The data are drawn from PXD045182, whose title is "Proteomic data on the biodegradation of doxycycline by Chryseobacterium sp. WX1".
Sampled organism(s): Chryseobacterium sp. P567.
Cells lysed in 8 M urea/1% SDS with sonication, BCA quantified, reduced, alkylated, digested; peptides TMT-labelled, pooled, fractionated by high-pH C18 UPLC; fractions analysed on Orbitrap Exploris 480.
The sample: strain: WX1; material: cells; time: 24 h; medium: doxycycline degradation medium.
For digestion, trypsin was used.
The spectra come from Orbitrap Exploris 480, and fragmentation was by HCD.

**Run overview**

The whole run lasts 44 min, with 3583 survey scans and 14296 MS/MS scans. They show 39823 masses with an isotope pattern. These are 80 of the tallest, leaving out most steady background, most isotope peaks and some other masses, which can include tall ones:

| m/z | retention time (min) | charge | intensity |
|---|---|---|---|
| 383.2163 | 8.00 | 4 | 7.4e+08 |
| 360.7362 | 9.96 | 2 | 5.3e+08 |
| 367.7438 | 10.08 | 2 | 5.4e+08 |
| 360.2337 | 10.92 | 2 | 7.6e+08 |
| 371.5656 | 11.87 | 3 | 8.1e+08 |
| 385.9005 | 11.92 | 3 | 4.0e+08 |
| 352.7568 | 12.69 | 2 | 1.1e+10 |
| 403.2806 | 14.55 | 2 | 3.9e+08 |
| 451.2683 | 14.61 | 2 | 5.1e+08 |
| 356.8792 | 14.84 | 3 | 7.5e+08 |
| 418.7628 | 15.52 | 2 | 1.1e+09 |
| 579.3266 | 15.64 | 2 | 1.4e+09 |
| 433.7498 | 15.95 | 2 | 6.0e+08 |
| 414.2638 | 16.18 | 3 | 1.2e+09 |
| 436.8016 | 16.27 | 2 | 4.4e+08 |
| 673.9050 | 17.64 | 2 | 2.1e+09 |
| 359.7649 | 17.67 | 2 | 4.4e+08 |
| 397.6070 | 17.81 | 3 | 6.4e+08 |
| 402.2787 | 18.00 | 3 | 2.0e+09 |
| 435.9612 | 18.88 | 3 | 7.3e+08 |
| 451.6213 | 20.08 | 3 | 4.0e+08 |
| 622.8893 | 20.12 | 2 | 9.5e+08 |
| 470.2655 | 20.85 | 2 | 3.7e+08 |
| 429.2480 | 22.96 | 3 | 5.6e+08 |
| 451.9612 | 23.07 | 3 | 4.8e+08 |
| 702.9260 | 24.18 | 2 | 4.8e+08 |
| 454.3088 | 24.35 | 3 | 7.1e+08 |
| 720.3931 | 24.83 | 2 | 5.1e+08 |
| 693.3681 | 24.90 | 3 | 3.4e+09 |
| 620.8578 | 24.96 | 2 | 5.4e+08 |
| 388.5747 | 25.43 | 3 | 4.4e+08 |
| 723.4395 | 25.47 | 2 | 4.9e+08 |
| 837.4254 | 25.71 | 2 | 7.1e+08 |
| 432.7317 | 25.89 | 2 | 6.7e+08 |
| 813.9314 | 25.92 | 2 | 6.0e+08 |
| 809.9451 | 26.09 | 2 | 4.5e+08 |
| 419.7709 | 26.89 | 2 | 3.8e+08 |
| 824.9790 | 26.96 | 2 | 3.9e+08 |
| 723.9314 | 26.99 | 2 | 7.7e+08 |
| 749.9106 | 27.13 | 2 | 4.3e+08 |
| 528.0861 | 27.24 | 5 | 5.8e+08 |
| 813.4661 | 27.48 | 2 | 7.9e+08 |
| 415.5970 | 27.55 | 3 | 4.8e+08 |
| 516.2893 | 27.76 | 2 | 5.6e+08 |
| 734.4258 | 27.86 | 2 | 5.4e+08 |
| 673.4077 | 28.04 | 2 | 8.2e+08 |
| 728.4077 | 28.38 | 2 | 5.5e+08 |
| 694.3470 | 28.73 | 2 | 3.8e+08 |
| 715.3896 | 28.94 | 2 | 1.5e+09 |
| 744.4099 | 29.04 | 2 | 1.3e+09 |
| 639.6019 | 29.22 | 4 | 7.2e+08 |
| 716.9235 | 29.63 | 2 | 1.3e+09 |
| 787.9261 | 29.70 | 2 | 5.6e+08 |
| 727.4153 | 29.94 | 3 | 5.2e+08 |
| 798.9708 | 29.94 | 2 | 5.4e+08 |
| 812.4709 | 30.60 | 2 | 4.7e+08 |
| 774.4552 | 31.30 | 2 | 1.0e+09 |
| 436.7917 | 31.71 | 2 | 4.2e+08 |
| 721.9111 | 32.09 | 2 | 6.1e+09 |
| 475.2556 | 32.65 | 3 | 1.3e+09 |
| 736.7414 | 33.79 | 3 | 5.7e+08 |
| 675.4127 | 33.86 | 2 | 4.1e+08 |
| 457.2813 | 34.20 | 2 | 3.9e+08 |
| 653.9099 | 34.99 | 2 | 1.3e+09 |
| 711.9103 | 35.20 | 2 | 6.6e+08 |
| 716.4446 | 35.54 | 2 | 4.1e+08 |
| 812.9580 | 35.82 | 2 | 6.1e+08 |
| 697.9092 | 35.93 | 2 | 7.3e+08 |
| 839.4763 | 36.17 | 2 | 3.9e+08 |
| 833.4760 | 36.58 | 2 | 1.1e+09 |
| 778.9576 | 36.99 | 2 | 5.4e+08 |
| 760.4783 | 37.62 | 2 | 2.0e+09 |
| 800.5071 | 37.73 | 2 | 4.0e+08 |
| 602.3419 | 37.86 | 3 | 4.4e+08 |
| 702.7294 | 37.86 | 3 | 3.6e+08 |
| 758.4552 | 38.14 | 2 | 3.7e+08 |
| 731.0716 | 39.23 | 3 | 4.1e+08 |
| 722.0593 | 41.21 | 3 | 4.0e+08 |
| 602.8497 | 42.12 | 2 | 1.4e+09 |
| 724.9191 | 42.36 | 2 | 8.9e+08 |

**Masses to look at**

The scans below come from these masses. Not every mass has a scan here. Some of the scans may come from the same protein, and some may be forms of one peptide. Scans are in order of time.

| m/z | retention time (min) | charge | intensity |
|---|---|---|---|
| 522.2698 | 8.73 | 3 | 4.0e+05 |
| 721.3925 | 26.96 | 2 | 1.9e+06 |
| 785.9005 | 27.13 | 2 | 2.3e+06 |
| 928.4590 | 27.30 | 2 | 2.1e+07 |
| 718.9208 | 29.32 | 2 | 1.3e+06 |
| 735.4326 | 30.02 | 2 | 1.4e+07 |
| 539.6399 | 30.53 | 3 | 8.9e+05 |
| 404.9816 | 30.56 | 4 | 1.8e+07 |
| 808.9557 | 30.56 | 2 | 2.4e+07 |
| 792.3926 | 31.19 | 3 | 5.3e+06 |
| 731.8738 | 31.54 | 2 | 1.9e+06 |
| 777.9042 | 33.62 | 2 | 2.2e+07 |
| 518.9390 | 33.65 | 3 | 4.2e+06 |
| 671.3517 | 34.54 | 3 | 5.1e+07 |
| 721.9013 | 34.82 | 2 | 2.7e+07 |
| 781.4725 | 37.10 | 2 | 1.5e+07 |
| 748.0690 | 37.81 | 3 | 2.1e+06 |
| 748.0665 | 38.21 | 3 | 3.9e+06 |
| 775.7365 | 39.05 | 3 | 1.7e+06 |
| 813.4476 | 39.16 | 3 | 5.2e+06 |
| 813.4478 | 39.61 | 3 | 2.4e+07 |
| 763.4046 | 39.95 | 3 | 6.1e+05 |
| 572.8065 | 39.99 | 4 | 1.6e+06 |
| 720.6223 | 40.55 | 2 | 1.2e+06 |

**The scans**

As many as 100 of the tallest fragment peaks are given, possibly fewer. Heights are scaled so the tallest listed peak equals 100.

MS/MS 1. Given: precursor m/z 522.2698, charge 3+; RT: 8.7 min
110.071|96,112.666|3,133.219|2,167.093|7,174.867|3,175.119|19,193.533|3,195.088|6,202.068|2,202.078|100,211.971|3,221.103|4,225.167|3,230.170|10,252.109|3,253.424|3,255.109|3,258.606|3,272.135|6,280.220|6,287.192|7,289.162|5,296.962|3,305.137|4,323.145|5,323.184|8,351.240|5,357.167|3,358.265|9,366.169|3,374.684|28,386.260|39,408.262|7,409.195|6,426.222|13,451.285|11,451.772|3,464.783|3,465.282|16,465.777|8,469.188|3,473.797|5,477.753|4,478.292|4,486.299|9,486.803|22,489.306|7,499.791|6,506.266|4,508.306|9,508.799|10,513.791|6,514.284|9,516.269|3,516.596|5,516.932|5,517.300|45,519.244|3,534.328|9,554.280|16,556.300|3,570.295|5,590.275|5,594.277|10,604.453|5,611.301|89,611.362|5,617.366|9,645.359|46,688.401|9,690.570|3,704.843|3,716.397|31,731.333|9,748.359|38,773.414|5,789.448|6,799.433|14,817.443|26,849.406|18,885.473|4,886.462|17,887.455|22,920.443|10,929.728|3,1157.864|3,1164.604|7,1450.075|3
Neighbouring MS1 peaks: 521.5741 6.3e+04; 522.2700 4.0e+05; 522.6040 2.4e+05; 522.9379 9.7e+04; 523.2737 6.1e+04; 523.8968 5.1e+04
Fragment matches: 175.119 (y_1), 289.162 (y_2), 426.222 (y_3), 554.280 (y_4), 611.301 (y_5), 748.359 (y_6), 374.684 (y_6²⁺), 849.406 (y_7), 920.443 (y_8), 590.275 (y_10²⁺), 287.192 (b_1), 386.260 (b_2), 517.300 (b_3), 645.359 (b_4), 716.397 (b_5), 817.443 (b_6), 477.753 (b_7²⁺), 506.266 (b_8²⁺), 570.295 (b_9²⁺), 272.135 (y_2-NH3), 409.195 (y_3-NH3), 594.277 (y_5-NH3), 731.333 (y_6-NH3), 366.169 (y_6-NH3²⁺), 799.433 (b_6-H2O), 358.265 (a_2), 489.306 (a_3), 617.366 (a_4), 688.401 (a_5), 789.448 (a_6), 516.269 (precursor-H2O³⁺), 516.596 (precursor-NH3³⁺), 167.093 (int(HG-CO)), 195.088 (int(HG)), 252.109 (int(HN)), 323.145 (int(HGQ)), 110.071 (imm. H), 230.170 (tag ion), 516.932 (precursor-NH3³⁺ iso1)
Potential peptides:
1. (tmt)-GVMQATHGQHNR | confident
From: Large ribosomal subunit protein uL3 (rplC, A0A411DNP4, Chryseobacterium indologenes)

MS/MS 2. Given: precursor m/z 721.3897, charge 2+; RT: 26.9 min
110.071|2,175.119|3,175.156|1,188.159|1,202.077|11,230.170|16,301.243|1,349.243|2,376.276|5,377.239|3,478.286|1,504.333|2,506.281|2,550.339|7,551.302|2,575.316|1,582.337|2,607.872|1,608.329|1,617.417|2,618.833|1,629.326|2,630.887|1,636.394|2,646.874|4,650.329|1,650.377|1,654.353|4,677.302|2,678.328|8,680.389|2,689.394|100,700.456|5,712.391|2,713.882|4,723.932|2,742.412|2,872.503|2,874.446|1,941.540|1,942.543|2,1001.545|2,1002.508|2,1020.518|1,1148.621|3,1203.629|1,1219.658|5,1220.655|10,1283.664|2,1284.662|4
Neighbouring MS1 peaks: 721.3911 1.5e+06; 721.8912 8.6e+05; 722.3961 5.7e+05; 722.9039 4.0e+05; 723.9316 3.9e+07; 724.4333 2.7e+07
Fragment matches: 376.276 (y_1), 504.333 (y_2), 617.417 (y_3), 377.239 (b_1), 506.281 (b_2), 678.328 (b_4), 700.456 (y_4-CH4SO), 872.503 (y_6-CH4SO), 1001.545 (y_7-CH4SO), 874.446 (b_6-CH4SO), 1002.508 (b_7-CH4SO), 349.243 (a_1), 478.286 (a_2), 689.394 (precursor-CH4SO²⁺), 712.391 (precursor-H2O²⁺), 230.170 (tag ion)
Potential peptides:
1. (tmt)-FEGDM(ox)LQK(tmt) | probable
From: ABC transporter permease (EU348_02925, A0A411DIF8, Chryseobacterium indologenes)

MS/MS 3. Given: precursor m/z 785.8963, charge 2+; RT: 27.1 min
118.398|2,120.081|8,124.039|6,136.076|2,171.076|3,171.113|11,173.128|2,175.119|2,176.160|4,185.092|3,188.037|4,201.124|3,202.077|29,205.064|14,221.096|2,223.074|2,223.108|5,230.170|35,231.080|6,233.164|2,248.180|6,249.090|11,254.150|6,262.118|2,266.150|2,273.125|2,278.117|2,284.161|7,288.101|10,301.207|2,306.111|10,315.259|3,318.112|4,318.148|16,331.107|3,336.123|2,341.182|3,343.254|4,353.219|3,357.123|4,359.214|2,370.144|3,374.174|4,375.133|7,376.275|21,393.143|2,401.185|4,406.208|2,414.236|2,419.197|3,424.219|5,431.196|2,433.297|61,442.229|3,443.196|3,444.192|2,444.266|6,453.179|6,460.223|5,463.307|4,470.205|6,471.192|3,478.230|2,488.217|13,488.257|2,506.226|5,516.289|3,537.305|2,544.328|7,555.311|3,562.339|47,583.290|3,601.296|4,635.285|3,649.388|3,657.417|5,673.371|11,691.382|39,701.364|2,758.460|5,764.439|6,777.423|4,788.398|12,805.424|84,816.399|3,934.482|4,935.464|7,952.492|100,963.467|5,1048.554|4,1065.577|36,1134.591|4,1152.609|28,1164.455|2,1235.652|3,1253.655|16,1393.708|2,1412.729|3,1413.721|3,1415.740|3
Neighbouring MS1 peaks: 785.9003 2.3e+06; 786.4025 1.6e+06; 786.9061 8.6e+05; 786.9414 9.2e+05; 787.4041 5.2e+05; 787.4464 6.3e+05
Fragment matches: 376.275 (y_1), 433.297 (y_2), 562.339 (y_3), 691.382 (y_4), 805.424 (y_5), 952.492 (y_6), 1065.577 (y_7), 1152.609 (y_8), 1253.655 (y_9), 171.113 (b_2), 318.148 (b_3), 419.197 (b_4), 506.226 (b_5), 544.328 (y_3-H2O), 673.371 (y_4-H2O), 788.398 (y_5-NH3), 934.482 (y_6-H2O), 935.464 (y_6-NH3), 1048.554 (y_7-NH3), 1134.591 (y_8-H2O), 1235.652 (y_9-H2O), 1393.708 (y_11-CH4SO), 254.150 (b_3-CH4SO), 401.185 (b_4-H2O), 442.229 (b_5-CH4SO), 488.217 (b_5-H2O), 555.311 (b_6-CH4SO), 601.296 (b_6-H2O), 478.230 (a_5), 173.128 (int(SL-CO)), 201.124 (int(SL)), 205.064 (int(GM(ox))), 221.096 (int(M(ox)T-CO)), 231.080 (int(M(ox)T-H2O)), 249.090 (int(M(ox)T)), 262.118 (int(FN)), 288.101 (int(GM(ox)T-H2O)), 306.111 (int(GM(ox)T)), 318.112 (int(M(ox)TS-H2O)), 336.123 (int(M(ox)TS)), 393.143 (int(GM(ox)TS)), 120.081 (imm. F), 230.170 (tag ion)
Potential peptides:
1. IGM(ox)TSLFNEEGK(tmt) | probable
From: Large ribosomal subunit protein uL3 (rplC, A0A411DNP4, Chryseobacterium indologenes)

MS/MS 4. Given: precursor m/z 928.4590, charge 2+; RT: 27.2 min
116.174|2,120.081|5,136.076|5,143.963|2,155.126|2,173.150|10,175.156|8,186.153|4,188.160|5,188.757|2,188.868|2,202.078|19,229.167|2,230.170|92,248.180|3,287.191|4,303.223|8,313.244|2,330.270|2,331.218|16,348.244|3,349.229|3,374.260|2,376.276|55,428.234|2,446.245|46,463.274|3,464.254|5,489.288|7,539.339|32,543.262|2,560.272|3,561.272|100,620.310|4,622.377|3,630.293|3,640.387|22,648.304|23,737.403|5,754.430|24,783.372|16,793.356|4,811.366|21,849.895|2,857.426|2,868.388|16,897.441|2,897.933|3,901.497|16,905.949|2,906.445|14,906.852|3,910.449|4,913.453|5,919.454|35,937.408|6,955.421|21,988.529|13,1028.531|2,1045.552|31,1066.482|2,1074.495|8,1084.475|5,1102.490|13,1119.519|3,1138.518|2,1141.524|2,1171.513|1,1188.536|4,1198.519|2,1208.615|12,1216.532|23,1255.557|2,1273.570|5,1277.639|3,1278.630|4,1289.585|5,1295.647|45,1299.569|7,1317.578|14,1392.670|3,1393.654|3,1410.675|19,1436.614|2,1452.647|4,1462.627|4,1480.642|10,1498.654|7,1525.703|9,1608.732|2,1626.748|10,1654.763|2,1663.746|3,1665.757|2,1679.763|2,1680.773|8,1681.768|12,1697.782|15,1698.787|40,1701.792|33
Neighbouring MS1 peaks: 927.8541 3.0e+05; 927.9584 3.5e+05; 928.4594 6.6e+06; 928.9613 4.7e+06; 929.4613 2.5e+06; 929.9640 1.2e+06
Fragment matches: 376.276 (y_1), 539.339 (y_2), 640.387 (y_3), 754.430 (y_4), 901.497 (y_5), 988.529 (y_6), 1045.552 (y_7), 1208.615 (y_8), 1295.647 (y_9), 1410.675 (y_10), 1525.703 (y_11), 331.218 (b_1), 446.245 (b_2), 561.272 (b_3), 648.304 (b_4), 811.366 (b_5), 868.388 (b_6), 955.421 (b_7), 1102.490 (b_8), 1216.532 (b_9), 1317.578 (b_10), 1480.642 (b_11), 622.377 (y_3-H2O), 737.403 (y_4-NH3), 1028.531 (y_7-NH3), 1277.639 (y_9-H2O), 1278.630 (y_9-NH3), 1392.670 (y_10-H2O), 1393.654 (y_10-NH3), 428.234 (b_2-H2O), 543.262 (b_3-H2O), 630.293 (b_4-H2O), 793.356 (b_5-H2O), 937.408 (b_7-H2O), 1084.475 (b_8-H2O), 1198.519 (b_9-H2O), 1299.569 (b_10-H2O), 1462.627 (b_11-H2O), 303.223 (a_1), 620.310 (a_4), 783.372 (a_5), 1074.495 (a_8), 1188.536 (a_9), 1289.585 (a_10), 1452.647 (a_11), 919.454 (precursor-H2O²⁺), 120.081 (imm. F), 136.076 (imm. Y), 230.170 (tag ion)
Potential peptides:
1. (tmt)-TDDSYGSFNTYK(tmt) | confident
From: TonB-dependent receptor (EU348_13120, A0A411DNY0, Chryseobacterium indologenes)

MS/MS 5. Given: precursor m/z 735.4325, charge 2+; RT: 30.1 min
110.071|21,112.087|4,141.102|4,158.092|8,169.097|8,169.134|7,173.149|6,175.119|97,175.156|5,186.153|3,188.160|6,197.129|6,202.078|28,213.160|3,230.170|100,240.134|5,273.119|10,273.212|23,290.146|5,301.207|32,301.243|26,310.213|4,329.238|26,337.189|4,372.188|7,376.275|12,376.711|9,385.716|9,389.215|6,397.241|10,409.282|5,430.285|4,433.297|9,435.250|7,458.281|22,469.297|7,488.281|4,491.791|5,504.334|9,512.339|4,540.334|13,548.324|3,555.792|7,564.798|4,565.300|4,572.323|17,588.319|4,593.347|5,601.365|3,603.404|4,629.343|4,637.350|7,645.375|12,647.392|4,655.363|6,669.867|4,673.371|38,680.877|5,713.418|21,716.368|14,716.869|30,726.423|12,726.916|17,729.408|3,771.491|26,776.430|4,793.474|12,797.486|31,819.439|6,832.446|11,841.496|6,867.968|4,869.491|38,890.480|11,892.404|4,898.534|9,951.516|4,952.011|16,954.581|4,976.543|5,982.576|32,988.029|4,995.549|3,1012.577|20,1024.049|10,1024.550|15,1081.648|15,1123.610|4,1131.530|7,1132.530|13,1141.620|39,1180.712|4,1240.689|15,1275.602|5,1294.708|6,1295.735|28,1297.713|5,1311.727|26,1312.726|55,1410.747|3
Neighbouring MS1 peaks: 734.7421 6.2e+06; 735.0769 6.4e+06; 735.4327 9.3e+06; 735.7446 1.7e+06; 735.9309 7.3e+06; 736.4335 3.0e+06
Fragment matches: 175.119 (y_1), 290.146 (y_2), 389.215 (y_3), 488.281 (y_4), 601.365 (y_5), 797.486 (y_7), 898.534 (y_8), 1012.577 (y_9), 1141.620 (y_10), 329.238 (b_1), 458.281 (b_2), 572.323 (b_3), 673.371 (b_4), 869.491 (b_6), 982.576 (b_7), 1081.648 (b_8), 1180.712 (b_9), 1295.735 (b_10), 158.092 (y_1-NH3), 273.119 (y_2-NH3), 372.188 (y_3-NH3), 995.549 (y_9-NH3), 1123.610 (y_10-H2O), 655.363 (b_4-H2O), 301.243 (a_1), 430.285 (a_2), 645.375 (a_4), 841.496 (a_6), 954.581 (a_7), 726.423 (precursor-H2O²⁺), 726.916 (precursor-NH3²⁺), 169.134 (int(PV-CO)), 197.129 (int(PV)), 213.160 (int(VL)), 310.213 (int(PVL)), 409.282 (int(PVLV)), 112.087 (imm. R-NH3), 230.170 (tag ion)
Potential peptides:
1. (tmt)-VENTPVLVVDR | confident
From: ABC transporter permease (EU348_02925, A0A411DIF8, Chryseobacterium indologenes)

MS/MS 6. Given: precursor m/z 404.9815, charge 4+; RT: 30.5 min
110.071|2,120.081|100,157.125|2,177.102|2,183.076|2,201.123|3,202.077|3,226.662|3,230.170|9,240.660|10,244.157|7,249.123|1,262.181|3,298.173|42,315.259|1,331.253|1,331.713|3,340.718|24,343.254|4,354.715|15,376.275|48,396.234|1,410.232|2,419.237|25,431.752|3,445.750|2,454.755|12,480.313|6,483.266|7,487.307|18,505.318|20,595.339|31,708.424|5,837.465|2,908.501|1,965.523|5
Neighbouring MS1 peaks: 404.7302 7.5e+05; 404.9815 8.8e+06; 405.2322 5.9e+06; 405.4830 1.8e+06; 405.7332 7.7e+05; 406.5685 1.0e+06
Fragment matches: 376.275 (y_1), 505.318 (y_2), 343.254 (b_1), 480.313 (b_2), 240.660 (b_2²⁺), 595.339 (b_3), 298.173 (b_3²⁺), 708.424 (b_4), 354.715 (b_4²⁺), 837.465 (b_5), 419.237 (b_5²⁺), 908.501 (b_6), 454.755 (b_6²⁺), 965.523 (b_7), 483.266 (b_7²⁺), 487.307 (y_2-H2O), 244.157 (y_2-H2O²⁺), 410.232 (b_5-H2O²⁺), 445.750 (b_6-H2O²⁺), 315.259 (a_1), 110.071 (imm. H), 120.081 (imm. F), 230.170 (tag ion)
Potential peptides:
1. (tmt)-LHDIEAGFEK(tmt) | confident
From: TonB-dependent receptor (EU348_13120, A0A411DNY0, Chryseobacterium indologenes)

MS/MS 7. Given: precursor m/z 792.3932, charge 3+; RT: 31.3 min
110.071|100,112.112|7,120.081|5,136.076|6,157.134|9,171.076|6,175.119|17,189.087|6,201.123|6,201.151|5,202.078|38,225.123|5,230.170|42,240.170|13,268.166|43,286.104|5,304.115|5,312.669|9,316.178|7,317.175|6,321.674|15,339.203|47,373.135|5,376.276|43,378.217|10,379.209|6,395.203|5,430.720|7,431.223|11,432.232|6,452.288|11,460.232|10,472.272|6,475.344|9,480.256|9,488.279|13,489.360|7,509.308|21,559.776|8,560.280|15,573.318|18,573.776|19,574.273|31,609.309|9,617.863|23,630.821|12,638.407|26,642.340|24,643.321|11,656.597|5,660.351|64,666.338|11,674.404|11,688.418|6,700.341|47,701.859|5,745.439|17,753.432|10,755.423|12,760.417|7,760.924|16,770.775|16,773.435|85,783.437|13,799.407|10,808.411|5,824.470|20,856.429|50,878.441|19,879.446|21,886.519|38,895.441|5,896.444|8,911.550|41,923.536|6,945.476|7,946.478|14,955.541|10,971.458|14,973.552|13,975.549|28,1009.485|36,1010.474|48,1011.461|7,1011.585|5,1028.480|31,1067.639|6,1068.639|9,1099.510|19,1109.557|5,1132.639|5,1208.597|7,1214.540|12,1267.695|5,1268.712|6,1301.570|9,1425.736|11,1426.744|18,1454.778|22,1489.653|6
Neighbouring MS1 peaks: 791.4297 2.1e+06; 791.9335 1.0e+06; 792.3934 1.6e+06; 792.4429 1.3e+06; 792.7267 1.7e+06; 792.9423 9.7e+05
Fragment matches: 175.119 (y_1), 379.209 (y_3), 480.256 (y_4), 643.321 (y_5), 700.341 (y_6), 799.407 (y_7), 856.429 (y_8), 971.458 (y_9), 1028.480 (y_10), 1099.510 (y_11), 1214.540 (y_12), 1301.570 (y_13), 1489.653 (y_15), 472.272 (b_2), 573.318 (b_3), 660.351 (b_4), 773.435 (b_5), 886.519 (b_6), 973.552 (b_7), 1010.474 (y_10-H2O), 1011.461 (y_10-NH3), 642.340 (b_4-H2O), 755.423 (b_5-H2O), 955.541 (b_7-H2O), 745.439 (a_5), 286.104 (int(TSD-H2O)), 304.115 (int(TSD)), 120.081 (imm. F), 136.076 (imm. Y), 230.170 (tag ion)
Potential peptides:
1. (tmt)-NQTSIISTSDAGN(deam)GVGYTGFR | confident
From: TonB-dependent receptor (EU348_13120, A0A411DNY0, Chryseobacterium indologenes)

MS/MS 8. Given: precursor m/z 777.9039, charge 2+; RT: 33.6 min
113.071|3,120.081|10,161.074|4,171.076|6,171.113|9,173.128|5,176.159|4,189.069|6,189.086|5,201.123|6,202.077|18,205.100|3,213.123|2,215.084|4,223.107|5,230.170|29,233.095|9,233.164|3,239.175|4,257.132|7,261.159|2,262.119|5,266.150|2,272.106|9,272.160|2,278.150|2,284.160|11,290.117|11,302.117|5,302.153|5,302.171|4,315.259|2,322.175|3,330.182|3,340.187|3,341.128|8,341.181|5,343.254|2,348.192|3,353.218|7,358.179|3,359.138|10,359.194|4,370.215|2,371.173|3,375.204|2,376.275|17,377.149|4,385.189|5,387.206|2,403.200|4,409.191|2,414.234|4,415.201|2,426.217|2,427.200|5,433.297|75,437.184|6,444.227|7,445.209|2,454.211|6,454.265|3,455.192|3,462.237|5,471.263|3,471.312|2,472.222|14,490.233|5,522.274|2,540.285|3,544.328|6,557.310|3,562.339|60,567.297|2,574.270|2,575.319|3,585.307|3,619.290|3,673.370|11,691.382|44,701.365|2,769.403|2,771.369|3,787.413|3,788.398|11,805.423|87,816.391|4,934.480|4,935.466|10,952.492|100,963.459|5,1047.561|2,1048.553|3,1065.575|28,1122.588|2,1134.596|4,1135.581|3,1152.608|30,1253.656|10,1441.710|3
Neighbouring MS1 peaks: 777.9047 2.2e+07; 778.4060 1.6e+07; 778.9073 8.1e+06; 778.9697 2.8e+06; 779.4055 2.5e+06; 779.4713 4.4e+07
Against scan 3, this peptide measures about 15.98 Da lighter. Shared peaks include scan 3's y_2, y_3, y_4, y_5, y_6, y_7, y_8 and y_9. Shifted by that mass: that scan's b_5 to 490.233.
Fragment matches: 376.275 (y_1), 433.297 (y_2), 562.339 (y_3), 691.382 (y_4), 805.423 (y_5), 952.492 (y_6), 1065.575 (y_7), 1152.608 (y_8), 1253.656 (y_9), 1441.710 (y_11), 171.113 (b_2), 302.153 (b_3), 403.200 (b_4), 490.233 (b_5), 544.328 (y_3-H2O), 673.370 (y_4-H2O), 787.413 (y_5-H2O), 788.398 (y_5-NH3), 934.480 (y_6-H2O), 935.466 (y_6-NH3), 1047.561 (y_7-H2O), 1048.553 (y_7-NH3), 1134.596 (y_8-H2O), 1135.581 (y_8-NH3), 385.189 (b_4-H2O), 472.222 (b_5-H2O), 585.307 (b_6-H2O), 375.204 (a_4), 462.237 (a_5), 161.074 (int(GM-CO)), 171.076 (int(TS-H2O)), 173.128 (int(SL-CO)), 189.069 (int(GM)), 189.086 (int(TS)), 201.123 (int(SL)), 205.100 (int(MT-CO)), 215.084 (int(MT-H2O)), 233.095 (int(MT)), 233.164 (int(LF-CO)), 261.159 (int(LF)), 262.119 (int(FN)), 272.106 (int(GMT-H2O)), 284.160 (int(TSL-H2O)), 290.117 (int(GMT)), 302.171 (int(TSL)), 330.182 (int(SLF-H2O)), 348.192 (int(SLF)), 377.149 (int(GMTS)), 120.081 (imm. F), 230.170 (tag ion)
Potential peptides:
1. IGMTSLFNEEGK(tmt) | confident
From: Large ribosomal subunit protein uL3 (rplC, A0A411DNP4, Chryseobacterium indologenes)

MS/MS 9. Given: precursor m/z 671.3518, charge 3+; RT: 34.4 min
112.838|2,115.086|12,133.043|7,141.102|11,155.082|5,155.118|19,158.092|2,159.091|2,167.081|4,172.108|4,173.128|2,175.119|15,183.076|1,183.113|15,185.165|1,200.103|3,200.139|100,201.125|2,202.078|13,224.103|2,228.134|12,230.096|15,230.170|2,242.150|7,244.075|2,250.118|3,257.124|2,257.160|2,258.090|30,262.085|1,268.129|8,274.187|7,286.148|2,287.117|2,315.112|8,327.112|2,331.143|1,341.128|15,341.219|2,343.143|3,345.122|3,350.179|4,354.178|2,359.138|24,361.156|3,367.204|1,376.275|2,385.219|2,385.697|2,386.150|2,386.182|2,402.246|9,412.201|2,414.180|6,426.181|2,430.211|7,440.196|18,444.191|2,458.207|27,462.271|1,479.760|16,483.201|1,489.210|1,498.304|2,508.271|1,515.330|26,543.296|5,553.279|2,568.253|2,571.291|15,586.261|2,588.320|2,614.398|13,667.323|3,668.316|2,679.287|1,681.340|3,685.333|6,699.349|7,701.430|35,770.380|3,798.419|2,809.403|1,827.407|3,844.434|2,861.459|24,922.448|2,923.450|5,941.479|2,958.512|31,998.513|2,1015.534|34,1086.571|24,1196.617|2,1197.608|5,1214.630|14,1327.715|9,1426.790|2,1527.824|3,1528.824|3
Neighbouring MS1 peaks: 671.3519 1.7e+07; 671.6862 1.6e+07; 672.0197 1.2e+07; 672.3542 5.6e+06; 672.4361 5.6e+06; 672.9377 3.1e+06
Fragment matches: 175.119 (y_1), 274.187 (y_2), 402.246 (y_3), 515.330 (y_4), 614.398 (y_5), 701.430 (y_6), 861.459 (y_7), 958.512 (y_8), 479.760 (y_8²⁺), 1015.534 (y_9), 508.271 (y_9²⁺), 1086.571 (y_10), 1214.630 (y_11), 1327.715 (y_12), 1426.790 (y_13), 1527.824 (y_14), 844.434 (y_15²⁺), 228.134 (b_2), 586.261 (b_5), 685.333 (b_6), 798.419 (b_7), 158.092 (y_1-NH3), 257.160 (y_2-NH3), 385.219 (y_3-NH3), 498.304 (y_4-NH3), 941.479 (y_8-NH3), 998.513 (y_9-NH3), 1196.617 (y_11-H2O), 1197.608 (y_11-NH3), 568.253 (b_5-H2O), 667.323 (b_6-H2O), 200.139 (a_2), 155.082 (int(GP)), 172.108 (int(QA-CO)), 173.128 (int(TV-CO)), 183.113 (int(TV-H2O)), 200.103 (int(QA)), 201.125 (int(TV)), 230.096 (int(PC(cam)-CO)), 242.150 (int(IQ)), 244.075 (int(C(cam)T-H2O)), 257.124 (int(QAG)), 258.090 (int(PC(cam))), 262.085 (int(C(cam)T)), 315.112 (int(GPC(cam))), 327.112 (int(PC(cam)S-H2O)), 341.128 (int(PC(cam)T-H2O)), 341.219 (int(VIQ)), 343.143 (int(C(cam)TV-H2O)), 345.122 (int(PC(cam)S)), 354.178 (int(QAGP)), 359.138 (int(PC(cam)T)), 361.156 (int(C(cam)TV)), 386.150 (int(AGPC(cam))), 444.191 (int(PC(cam)SV)), 458.207 (int(PC(cam)TV)), 571.291 (int(PC(cam)TVI)), 699.349 (int(PC(cam)TVIQ)), 133.043 (imm. C(cam)), 1528.824 (y_14 iso1)
Potential peptides:
1. NIPC(cam)TVIQAGPC(cam)SVLQVR | confident
From: Large ribosomal subunit protein uL3 (rplC, A0A411DNP4, Chryseobacterium indologenes)

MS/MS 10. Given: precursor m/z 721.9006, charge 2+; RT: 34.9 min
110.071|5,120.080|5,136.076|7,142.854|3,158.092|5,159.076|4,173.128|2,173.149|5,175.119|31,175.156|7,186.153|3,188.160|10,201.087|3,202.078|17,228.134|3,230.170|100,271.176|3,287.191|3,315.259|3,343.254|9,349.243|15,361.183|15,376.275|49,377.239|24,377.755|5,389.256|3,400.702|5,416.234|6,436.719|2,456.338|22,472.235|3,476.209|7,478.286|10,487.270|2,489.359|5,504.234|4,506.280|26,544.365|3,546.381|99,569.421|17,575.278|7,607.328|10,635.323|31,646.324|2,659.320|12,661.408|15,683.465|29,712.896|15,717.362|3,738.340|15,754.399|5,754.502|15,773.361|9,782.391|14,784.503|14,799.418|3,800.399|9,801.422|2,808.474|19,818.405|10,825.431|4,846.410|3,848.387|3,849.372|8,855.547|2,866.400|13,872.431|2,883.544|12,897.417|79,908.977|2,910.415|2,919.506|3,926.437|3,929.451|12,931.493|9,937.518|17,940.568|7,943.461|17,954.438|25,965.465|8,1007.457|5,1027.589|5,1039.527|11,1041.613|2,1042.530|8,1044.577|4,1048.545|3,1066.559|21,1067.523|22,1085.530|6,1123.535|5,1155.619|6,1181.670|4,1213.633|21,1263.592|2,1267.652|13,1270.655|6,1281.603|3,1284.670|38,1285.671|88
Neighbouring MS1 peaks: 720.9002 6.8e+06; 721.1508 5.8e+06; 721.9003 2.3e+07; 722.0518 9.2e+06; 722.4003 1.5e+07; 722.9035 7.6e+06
Fragment matches: 376.275 (y_1), 489.359 (y_2), 546.381 (y_3), 661.408 (y_4), 808.474 (y_5), 937.518 (y_6), 1066.559 (y_7), 377.239 (b_1), 506.280 (b_2), 635.323 (b_3), 782.391 (b_4), 897.417 (b_5), 954.438 (b_6), 1067.523 (b_7), 919.506 (y_6-H2O), 1048.545 (y_7-H2O), 349.243 (a_1), 478.286 (a_2), 607.328 (a_3), 754.399 (a_4), 1039.527 (a_7), 712.896 (precursor-H2O²⁺), 120.080 (imm. F), 230.170 (tag ion)
Potential peptides:
1. (tmt)-FEEFDGIK(tmt) | confident
From: RsmB/NOP family class I SAM-dependent RNA methyltransferase (EU348_15360, A0A411DQ27, Chryseobacterium indologenes)

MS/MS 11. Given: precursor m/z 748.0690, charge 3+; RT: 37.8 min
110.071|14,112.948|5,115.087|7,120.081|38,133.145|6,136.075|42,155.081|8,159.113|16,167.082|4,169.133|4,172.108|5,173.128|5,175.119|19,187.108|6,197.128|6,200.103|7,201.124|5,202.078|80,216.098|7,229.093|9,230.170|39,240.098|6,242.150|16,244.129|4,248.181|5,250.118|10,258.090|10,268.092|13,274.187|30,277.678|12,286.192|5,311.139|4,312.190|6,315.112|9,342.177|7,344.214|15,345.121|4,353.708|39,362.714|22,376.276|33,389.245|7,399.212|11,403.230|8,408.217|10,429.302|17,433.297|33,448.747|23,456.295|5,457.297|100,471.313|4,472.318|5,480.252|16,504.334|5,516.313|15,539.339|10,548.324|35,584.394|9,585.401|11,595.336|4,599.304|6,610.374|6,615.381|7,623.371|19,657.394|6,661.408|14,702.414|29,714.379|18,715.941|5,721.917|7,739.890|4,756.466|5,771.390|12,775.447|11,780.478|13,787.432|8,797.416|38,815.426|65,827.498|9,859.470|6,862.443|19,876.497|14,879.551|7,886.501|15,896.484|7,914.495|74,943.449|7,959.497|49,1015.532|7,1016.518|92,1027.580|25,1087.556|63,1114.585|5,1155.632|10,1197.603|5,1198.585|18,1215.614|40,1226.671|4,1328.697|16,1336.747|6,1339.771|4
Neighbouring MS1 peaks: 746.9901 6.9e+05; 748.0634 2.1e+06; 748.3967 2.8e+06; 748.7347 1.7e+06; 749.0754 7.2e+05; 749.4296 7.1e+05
Fragment matches: 175.119 (y_1), 274.187 (y_2), 403.230 (y_3), 516.313 (y_4), 615.381 (y_5), 702.414 (y_6), 862.443 (y_7), 959.497 (y_8), 480.252 (y_8²⁺), 1016.518 (y_9), 1087.556 (y_10), 1215.614 (y_11), 1328.697 (y_12), 344.214 (b_1), 457.297 (b_2), 714.379 (b_4), 815.426 (b_5), 914.495 (b_6), 1027.580 (b_7), 1155.632 (b_8), 1226.671 (b_9), 1197.603 (y_11-H2O), 1198.585 (y_11-NH3), 599.304 (y_11-H2O²⁺), 797.416 (b_5-H2O), 896.484 (b_6-H2O), 429.302 (a_2), 787.432 (a_5), 886.501 (a_6), 155.081 (int(GP)), 159.113 (int(SV-CO)), 172.108 (int(QA-CO)), 173.128 (int(TV-CO)), 187.108 (int(SV)), 200.103 (int(QA)), 201.124 (int(TV)), 242.150 (int(IQ)), 258.090 (int(PC(cam))), 315.112 (int(GPC(cam))), 345.121 (int(PC(cam)S)), 230.170 (tag ion)
Potential peptides:
1. (tmt)-NIPC(cam)TVIQAGPC(cam)SVLQ(deam)VR | confident
From: Large ribosomal subunit protein uL3 (rplC, A0A411DNP4, Chryseobacterium indologenes)

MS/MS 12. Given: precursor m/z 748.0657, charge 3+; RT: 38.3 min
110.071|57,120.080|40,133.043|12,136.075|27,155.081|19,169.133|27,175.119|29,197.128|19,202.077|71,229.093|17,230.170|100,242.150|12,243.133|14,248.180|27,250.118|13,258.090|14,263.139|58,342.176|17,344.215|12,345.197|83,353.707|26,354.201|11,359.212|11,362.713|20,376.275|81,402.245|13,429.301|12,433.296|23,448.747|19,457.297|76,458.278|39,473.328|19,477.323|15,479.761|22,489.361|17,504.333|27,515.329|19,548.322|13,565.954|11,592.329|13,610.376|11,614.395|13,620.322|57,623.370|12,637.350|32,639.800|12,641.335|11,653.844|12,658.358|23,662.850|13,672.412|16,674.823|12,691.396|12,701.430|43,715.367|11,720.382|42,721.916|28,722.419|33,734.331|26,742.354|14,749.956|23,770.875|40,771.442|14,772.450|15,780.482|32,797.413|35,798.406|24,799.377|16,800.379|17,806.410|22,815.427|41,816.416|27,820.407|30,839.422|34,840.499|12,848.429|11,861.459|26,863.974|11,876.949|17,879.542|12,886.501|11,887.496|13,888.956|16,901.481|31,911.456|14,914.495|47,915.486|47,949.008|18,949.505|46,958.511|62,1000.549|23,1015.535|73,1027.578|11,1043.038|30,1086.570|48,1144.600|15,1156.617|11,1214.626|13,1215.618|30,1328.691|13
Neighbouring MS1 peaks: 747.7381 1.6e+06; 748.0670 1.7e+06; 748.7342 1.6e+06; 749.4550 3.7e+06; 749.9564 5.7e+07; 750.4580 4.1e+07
The same precursor as scan 11. A modification may sit on another residue here, which would move the fragments between the two sites. Recurring here: that scan's b_1, b_2, b_5, b_6, b_7, y_1, y_11 and y_12.
Fragment matches: 175.119 (y_1), 402.245 (y_3), 515.329 (y_4), 614.395 (y_5), 701.430 (y_6), 861.459 (y_7), 958.511 (y_8), 479.761 (y_8²⁺), 1015.535 (y_9), 1086.570 (y_10), 1215.618 (y_11), 1328.691 (y_12), 344.215 (b_1), 457.297 (b_2), 815.427 (b_5), 914.495 (b_6), 1027.578 (b_7), 1156.617 (b_8), 797.413 (b_5-H2O), 798.406 (b_5-NH3), 429.301 (a_2), 886.501 (a_6), 133.043 (imm. C(cam)), 230.170 (tag ion)
Potential peptides:
1. (tmt)-NIPC(cam)TVIQ(deam)AGPC(cam)SVLQVR | probable
2. (tmt)-N(deam)IPC(cam)TVIQAGPC(cam)SVLQVR | unlikely
From: Large ribosomal subunit protein uL3 (rplC, A0A411DNP4, Chryseobacterium indologenes)

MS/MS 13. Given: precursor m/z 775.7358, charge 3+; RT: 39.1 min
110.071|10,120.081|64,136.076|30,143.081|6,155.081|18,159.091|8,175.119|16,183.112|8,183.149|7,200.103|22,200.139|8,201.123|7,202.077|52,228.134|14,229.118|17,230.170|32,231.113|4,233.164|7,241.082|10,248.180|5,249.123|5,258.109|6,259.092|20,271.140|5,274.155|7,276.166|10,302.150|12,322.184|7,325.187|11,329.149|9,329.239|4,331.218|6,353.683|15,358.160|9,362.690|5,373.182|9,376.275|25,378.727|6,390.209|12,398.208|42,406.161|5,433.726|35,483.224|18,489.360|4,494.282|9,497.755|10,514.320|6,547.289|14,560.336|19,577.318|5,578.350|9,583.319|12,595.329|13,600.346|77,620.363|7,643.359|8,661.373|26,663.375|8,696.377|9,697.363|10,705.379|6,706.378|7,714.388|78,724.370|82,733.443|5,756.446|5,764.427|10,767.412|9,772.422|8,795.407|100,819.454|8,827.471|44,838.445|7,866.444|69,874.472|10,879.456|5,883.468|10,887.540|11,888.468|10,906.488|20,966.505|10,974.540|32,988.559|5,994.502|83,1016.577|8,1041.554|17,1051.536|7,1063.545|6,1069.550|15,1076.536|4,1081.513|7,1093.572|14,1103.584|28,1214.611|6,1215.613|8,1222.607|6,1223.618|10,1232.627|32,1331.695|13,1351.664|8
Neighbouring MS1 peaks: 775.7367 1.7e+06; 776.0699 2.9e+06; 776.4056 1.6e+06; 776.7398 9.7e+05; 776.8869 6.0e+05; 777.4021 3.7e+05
Fragment matches: 175.119 (y_1), 276.166 (y_2), 390.209 (y_3), 600.346 (y_5), 714.388 (y_6), 827.471 (y_7), 974.540 (y_8), 1103.584 (y_9), 1232.627 (y_10), 1331.695 (y_11), 331.218 (b_1), 494.282 (b_2), 595.329 (b_3), 724.370 (b_4), 795.407 (b_5), 866.444 (b_6), 994.502 (b_7), 1093.572 (b_8), 1222.607 (b_9), 1351.664 (b_10), 373.182 (y_3-NH3), 583.319 (y_5-NH3), 696.377 (y_6-H2O), 697.363 (y_6-NH3), 1214.611 (y_10-H2O), 577.318 (b_3-H2O), 1076.536 (b_8-NH3), 767.412 (a_5), 838.445 (a_6), 966.505 (a_7), 143.081 (int(AA)), 200.103 (int(AQ)), 200.139 (int(QV-CO)), 201.123 (int(VE-CO)), 228.134 (int(QV)), 229.118 (int(VE)), 241.082 (int(EE-H2O)), 259.092 (int(EE)), 271.140 (int(AAQ)), 325.187 (int(INP)), 358.160 (int(VEE)), 406.161 (int(EEF)), 120.081 (imm. F), 136.076 (imm. Y), 230.170 (tag ion), 1215.613 (y_10-H2O iso1)
Potential peptides:
1. (tmt)-TYTEAAQVEEFINPINTR | confident
From: HlyD family secretion protein (EU348_09330, A0A411DLY4, Chryseobacterium indologenes)

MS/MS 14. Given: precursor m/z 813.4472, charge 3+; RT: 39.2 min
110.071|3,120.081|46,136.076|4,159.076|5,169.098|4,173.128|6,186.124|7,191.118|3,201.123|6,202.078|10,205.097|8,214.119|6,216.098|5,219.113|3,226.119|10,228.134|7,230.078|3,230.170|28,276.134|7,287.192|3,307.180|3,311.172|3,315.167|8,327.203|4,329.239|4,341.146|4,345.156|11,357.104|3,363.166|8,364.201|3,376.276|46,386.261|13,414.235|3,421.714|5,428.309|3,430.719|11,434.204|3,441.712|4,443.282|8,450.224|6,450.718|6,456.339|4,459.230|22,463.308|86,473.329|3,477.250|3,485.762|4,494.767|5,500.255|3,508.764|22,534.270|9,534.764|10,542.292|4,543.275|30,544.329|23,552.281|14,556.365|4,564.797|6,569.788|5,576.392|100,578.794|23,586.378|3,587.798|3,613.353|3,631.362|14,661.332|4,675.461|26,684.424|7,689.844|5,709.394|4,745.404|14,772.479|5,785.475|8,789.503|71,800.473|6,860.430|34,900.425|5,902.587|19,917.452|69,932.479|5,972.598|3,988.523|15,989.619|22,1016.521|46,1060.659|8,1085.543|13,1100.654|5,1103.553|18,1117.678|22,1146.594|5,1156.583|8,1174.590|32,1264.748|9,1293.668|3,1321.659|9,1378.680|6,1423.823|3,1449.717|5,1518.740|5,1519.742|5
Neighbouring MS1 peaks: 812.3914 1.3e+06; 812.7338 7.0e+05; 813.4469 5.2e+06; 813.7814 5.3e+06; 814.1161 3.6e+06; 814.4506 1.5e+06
Fragment matches: 376.276 (y_1), 463.308 (y_2), 576.392 (y_3), 675.461 (y_4), 789.503 (y_5), 902.587 (y_6), 989.619 (y_7), 1060.659 (y_8), 1117.678 (y_9), 1264.748 (y_10), 287.192 (b_1), 386.261 (b_2), 443.282 (b_3), 544.329 (b_4), 631.362 (b_5), 745.404 (b_6), 860.430 (b_7), 917.452 (b_8), 1016.521 (b_9), 1103.553 (b_10), 1174.590 (b_11), 1321.659 (b_12), 1378.680 (b_13), 1449.717 (b_14), 772.479 (y_5-NH3), 972.598 (y_7-NH3), 1100.654 (y_9-NH3), 613.353 (b_5-H2O), 900.425 (b_8-NH3), 1085.543 (b_10-H2O), 1156.583 (b_11-H2O), 1518.740 (b_15-H2O), 988.523 (a_9), 1146.594 (a_11), 1293.668 (a_12), 159.076 (int(GT)), 173.128 (int(SI-CO)), 186.124 (int(NV-CO)), 191.118 (int(AF-CO)), 201.123 (int(SI)), 205.097 (int(FG)), 214.119 (int(NV)), 216.098 (int(GAS)), 219.113 (int(AF)), 228.134 (int(IN)), 230.078 (int(NN(deam))), 276.134 (int(AFG)), 315.167 (int(SIN)), 327.203 (int(INV)), 363.166 (int(SAFG)), 414.235 (int(SINV)), 120.081 (imm. F), 230.170 (tag ion), 1519.742 (b_15-H2O iso1)
Potential peptides:
1. (tmt)-GVGTSNN(deam)GVSAFGASINVLSK(tmt) | likely
2. (tmt)-GVGTSNN(deam)GVSAFGASINVISK(tmt) | unlikely
From: TonB-dependent receptor (EU348_13120, A0A411DNY0, Chryseobacterium indologenes)

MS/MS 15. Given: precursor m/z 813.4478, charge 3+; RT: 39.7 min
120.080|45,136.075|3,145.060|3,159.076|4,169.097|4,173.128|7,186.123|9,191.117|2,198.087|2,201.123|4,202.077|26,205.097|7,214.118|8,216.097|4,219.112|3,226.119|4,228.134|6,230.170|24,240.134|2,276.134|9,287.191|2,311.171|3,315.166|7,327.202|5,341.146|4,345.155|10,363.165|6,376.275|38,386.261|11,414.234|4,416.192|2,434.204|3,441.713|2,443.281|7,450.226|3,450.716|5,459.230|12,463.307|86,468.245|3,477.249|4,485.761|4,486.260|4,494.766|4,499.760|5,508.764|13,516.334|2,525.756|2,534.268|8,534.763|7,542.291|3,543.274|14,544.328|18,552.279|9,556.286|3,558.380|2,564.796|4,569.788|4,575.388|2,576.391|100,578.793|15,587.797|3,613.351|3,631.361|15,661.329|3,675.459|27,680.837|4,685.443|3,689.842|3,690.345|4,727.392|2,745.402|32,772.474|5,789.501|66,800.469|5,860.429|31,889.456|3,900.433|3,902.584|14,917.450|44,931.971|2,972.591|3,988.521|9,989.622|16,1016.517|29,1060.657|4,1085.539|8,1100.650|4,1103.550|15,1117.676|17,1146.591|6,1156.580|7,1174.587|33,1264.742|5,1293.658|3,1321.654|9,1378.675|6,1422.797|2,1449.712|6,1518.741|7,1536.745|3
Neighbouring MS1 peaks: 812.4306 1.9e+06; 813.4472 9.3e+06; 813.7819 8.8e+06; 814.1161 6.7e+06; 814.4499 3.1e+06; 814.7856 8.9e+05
Fragment matches: 376.275 (y_1), 463.307 (y_2), 576.391 (y_3), 675.459 (y_4), 789.501 (y_5), 902.584 (y_6), 989.622 (y_7), 1060.657 (y_8), 1117.676 (y_9), 1264.742 (y_10), 287.191 (b_1), 386.261 (b_2), 443.281 (b_3), 544.328 (b_4), 631.361 (b_5), 745.402 (b_6), 860.429 (b_7), 917.450 (b_8), 1016.517 (b_9), 1103.550 (b_10), 1174.587 (b_11), 1321.654 (b_12), 1378.675 (b_13), 1449.712 (b_14), 1536.745 (b_15), 558.380 (y_3-H2O), 772.474 (y_5-NH3), 972.591 (y_7-NH3), 1100.650 (y_9-NH3), 613.351 (b_5-H2O), 727.392 (b_6-H2O), 1085.539 (b_10-H2O), 1156.580 (b_11-H2O), 1518.741 (b_15-H2O), 516.334 (a_4), 889.456 (a_8), 988.521 (a_9), 1146.591 (a_11), 1293.658 (a_12), 159.076 (int(GT)), 173.128 (int(SI-CO)), 186.123 (int(NV-CO)), 191.117 (int(AF-CO)), 198.087 (int(GAS-H2O)), 201.123 (int(SI)), 205.097 (int(FG)), 214.118 (int(NV)), 216.097 (int(GAS)), 219.112 (int(AF)), 228.134 (int(IN)), 276.134 (int(AFG)), 315.166 (int(SIN)), 327.202 (int(INV)), 363.165 (int(SAFG)), 414.234 (int(SINV)), 120.080 (imm. F), 230.170 (tag ion)
Potential peptides:
1. (tmt)-GVGTSNN(deam)GVSAFGASINVLSK(tmt) | likely
2. (tmt)-GVGTSNN(deam)GVSAFGASINVISK(tmt) | unlikely
From: TonB-dependent receptor (EU348_13120, A0A411DNY0, Chryseobacterium indologenes)

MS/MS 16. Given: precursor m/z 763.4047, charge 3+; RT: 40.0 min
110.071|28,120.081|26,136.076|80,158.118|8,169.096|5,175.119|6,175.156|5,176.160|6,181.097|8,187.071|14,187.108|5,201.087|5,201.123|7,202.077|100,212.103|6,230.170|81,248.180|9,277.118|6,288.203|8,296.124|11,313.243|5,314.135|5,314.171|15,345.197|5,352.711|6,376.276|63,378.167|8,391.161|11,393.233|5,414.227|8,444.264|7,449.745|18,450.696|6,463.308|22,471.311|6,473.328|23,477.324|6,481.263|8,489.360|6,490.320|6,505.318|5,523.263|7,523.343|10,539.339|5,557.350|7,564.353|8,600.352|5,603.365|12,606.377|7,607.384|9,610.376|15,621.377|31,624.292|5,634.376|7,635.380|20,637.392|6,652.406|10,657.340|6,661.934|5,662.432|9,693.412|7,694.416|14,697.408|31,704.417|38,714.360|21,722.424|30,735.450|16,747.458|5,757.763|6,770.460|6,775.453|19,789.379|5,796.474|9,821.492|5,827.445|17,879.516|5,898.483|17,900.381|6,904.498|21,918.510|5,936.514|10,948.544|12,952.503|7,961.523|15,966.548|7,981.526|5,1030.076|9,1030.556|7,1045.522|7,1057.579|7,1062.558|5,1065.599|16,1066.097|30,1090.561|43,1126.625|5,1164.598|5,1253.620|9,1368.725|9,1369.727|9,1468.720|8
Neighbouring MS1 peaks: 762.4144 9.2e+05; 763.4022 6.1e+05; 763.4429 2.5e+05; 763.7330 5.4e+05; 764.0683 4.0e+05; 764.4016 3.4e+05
Fragment matches: 376.276 (y_1), 463.308 (y_2), 564.353 (y_3), 621.377 (y_4), 722.424 (y_5), 821.492 (y_6), 936.514 (y_7), 444.264 (b_2), 557.350 (b_3), 704.417 (b_4), 775.453 (b_5), 904.498 (b_6), 961.523 (b_7), 1090.561 (b_8), 1253.620 (b_9), 603.365 (y_4-H2O), 352.711 (y_5-H2O²⁺), 918.510 (y_7-H2O), 539.339 (b_3-H2O), 747.458 (a_5), 314.171 (int(VDV)), 378.167 (int(YVD)), 120.081 (imm. F), 136.076 (imm. Y), 230.170 (tag ion)
Potential peptides:
1. (tmt)-VDLFAEGEYVDVTGTSK(tmt) | confident
From: Large ribosomal subunit protein uL3 (rplC, A0A411DNP4, Chryseobacterium indologenes)

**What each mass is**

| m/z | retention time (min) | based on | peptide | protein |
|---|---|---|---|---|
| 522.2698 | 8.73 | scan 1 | (tmt)-GVMQATHGQHNR | rplC |
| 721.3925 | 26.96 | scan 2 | (tmt)-FEGDM(ox)LQK(tmt) | ABC transporter permease (A0A411DIF8) |
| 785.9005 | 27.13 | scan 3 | IGM(ox)TSLFNEEGK(tmt) | rplC |
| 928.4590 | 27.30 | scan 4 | (tmt)-TDDSYGSFNTYK(tmt) | TonB-dependent receptor (A0A411DNY0) |
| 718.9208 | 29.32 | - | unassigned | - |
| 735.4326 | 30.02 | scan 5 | (tmt)-VENTPVLVVDR | ABC transporter permease (A0A411DIF8) |
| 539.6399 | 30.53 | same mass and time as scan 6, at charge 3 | (tmt)-LHDIEAGFEK(tmt) | TonB-dependent receptor (A0A411DNY0) |
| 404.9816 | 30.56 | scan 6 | (tmt)-LHDIEAGFEK(tmt) | TonB-dependent receptor (A0A411DNY0) |
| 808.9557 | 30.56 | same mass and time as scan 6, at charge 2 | (tmt)-LHDIEAGFEK(tmt) | TonB-dependent receptor (A0A411DNY0) |
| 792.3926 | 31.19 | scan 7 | (tmt)-NQTSIISTSDAGN(deam)GVGYTGFR | TonB-dependent receptor (A0A411DNY0) |
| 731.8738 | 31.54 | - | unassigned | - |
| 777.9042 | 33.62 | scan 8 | IGMTSLFNEEGK(tmt) | rplC |
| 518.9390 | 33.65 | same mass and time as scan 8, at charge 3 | IGMTSLFNEEGK(tmt) | rplC |
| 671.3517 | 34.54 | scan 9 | NIPC(cam)TVIQAGPC(cam)SVLQVR | rplC |
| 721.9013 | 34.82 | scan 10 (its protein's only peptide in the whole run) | (tmt)-FEEFDGIK(tmt) | RsmB/NOP family class I SAM-dependent RNA methyltransferase (A0A411DQ27) (rests on one peptide) |
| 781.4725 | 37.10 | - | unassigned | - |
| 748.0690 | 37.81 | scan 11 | (tmt)-NIPC(cam)TVIQAGPC(cam)SVLQ(deam)VR | rplC |
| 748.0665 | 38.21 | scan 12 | (tmt)-NIPC(cam)TVIQ(deam)AGPC(cam)SVLQVR (site uncertain) | rplC |
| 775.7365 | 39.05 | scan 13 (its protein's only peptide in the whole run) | (tmt)-TYTEAAQVEEFINPINTR | HlyD family secretion protein (A0A411DLY4) (rests on one peptide) |
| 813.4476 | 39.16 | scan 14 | (tmt)-GVGTSNN(deam)GVSAFGASINVLSK(tmt) (I or L uncertain) | TonB-dependent receptor (A0A411DNY0) |
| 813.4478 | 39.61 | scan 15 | (tmt)-GVGTSNN(deam)GVSAFGASINVLSK(tmt) (I or L uncertain) | TonB-dependent receptor (A0A411DNY0) |
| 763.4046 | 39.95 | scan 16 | (tmt)-VDLFAEGEYVDVTGTSK(tmt) | rplC |
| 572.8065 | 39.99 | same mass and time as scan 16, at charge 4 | (tmt)-VDLFAEGEYVDVTGTSK(tmt) | rplC |
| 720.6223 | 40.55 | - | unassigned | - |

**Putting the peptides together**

- Scans 1, 3, 8, 9, 11, 12 and 16: 4 peptides of Large ribosomal subunit protein uL3 (rplC, A0A411DNP4, Chryseobacterium indologenes). These scans cover residues 9-38, 98-114 and 129-140 of its 208 residues.
- Scans 2 and 5: 2 peptides of ABC transporter permease (EU348_02925, A0A411DIF8, Chryseobacterium indologenes). These scans cover residues 45-55 and 105-112 of its 402 residues.
- Scans 4, 6, 7, 14 and 15: 4 peptides of TonB-dependent receptor (EU348_13120, A0A411DNY0, Chryseobacterium indologenes). These scans cover residues 67-87, 133-153, 163-174 and 498-507 of its 705 residues.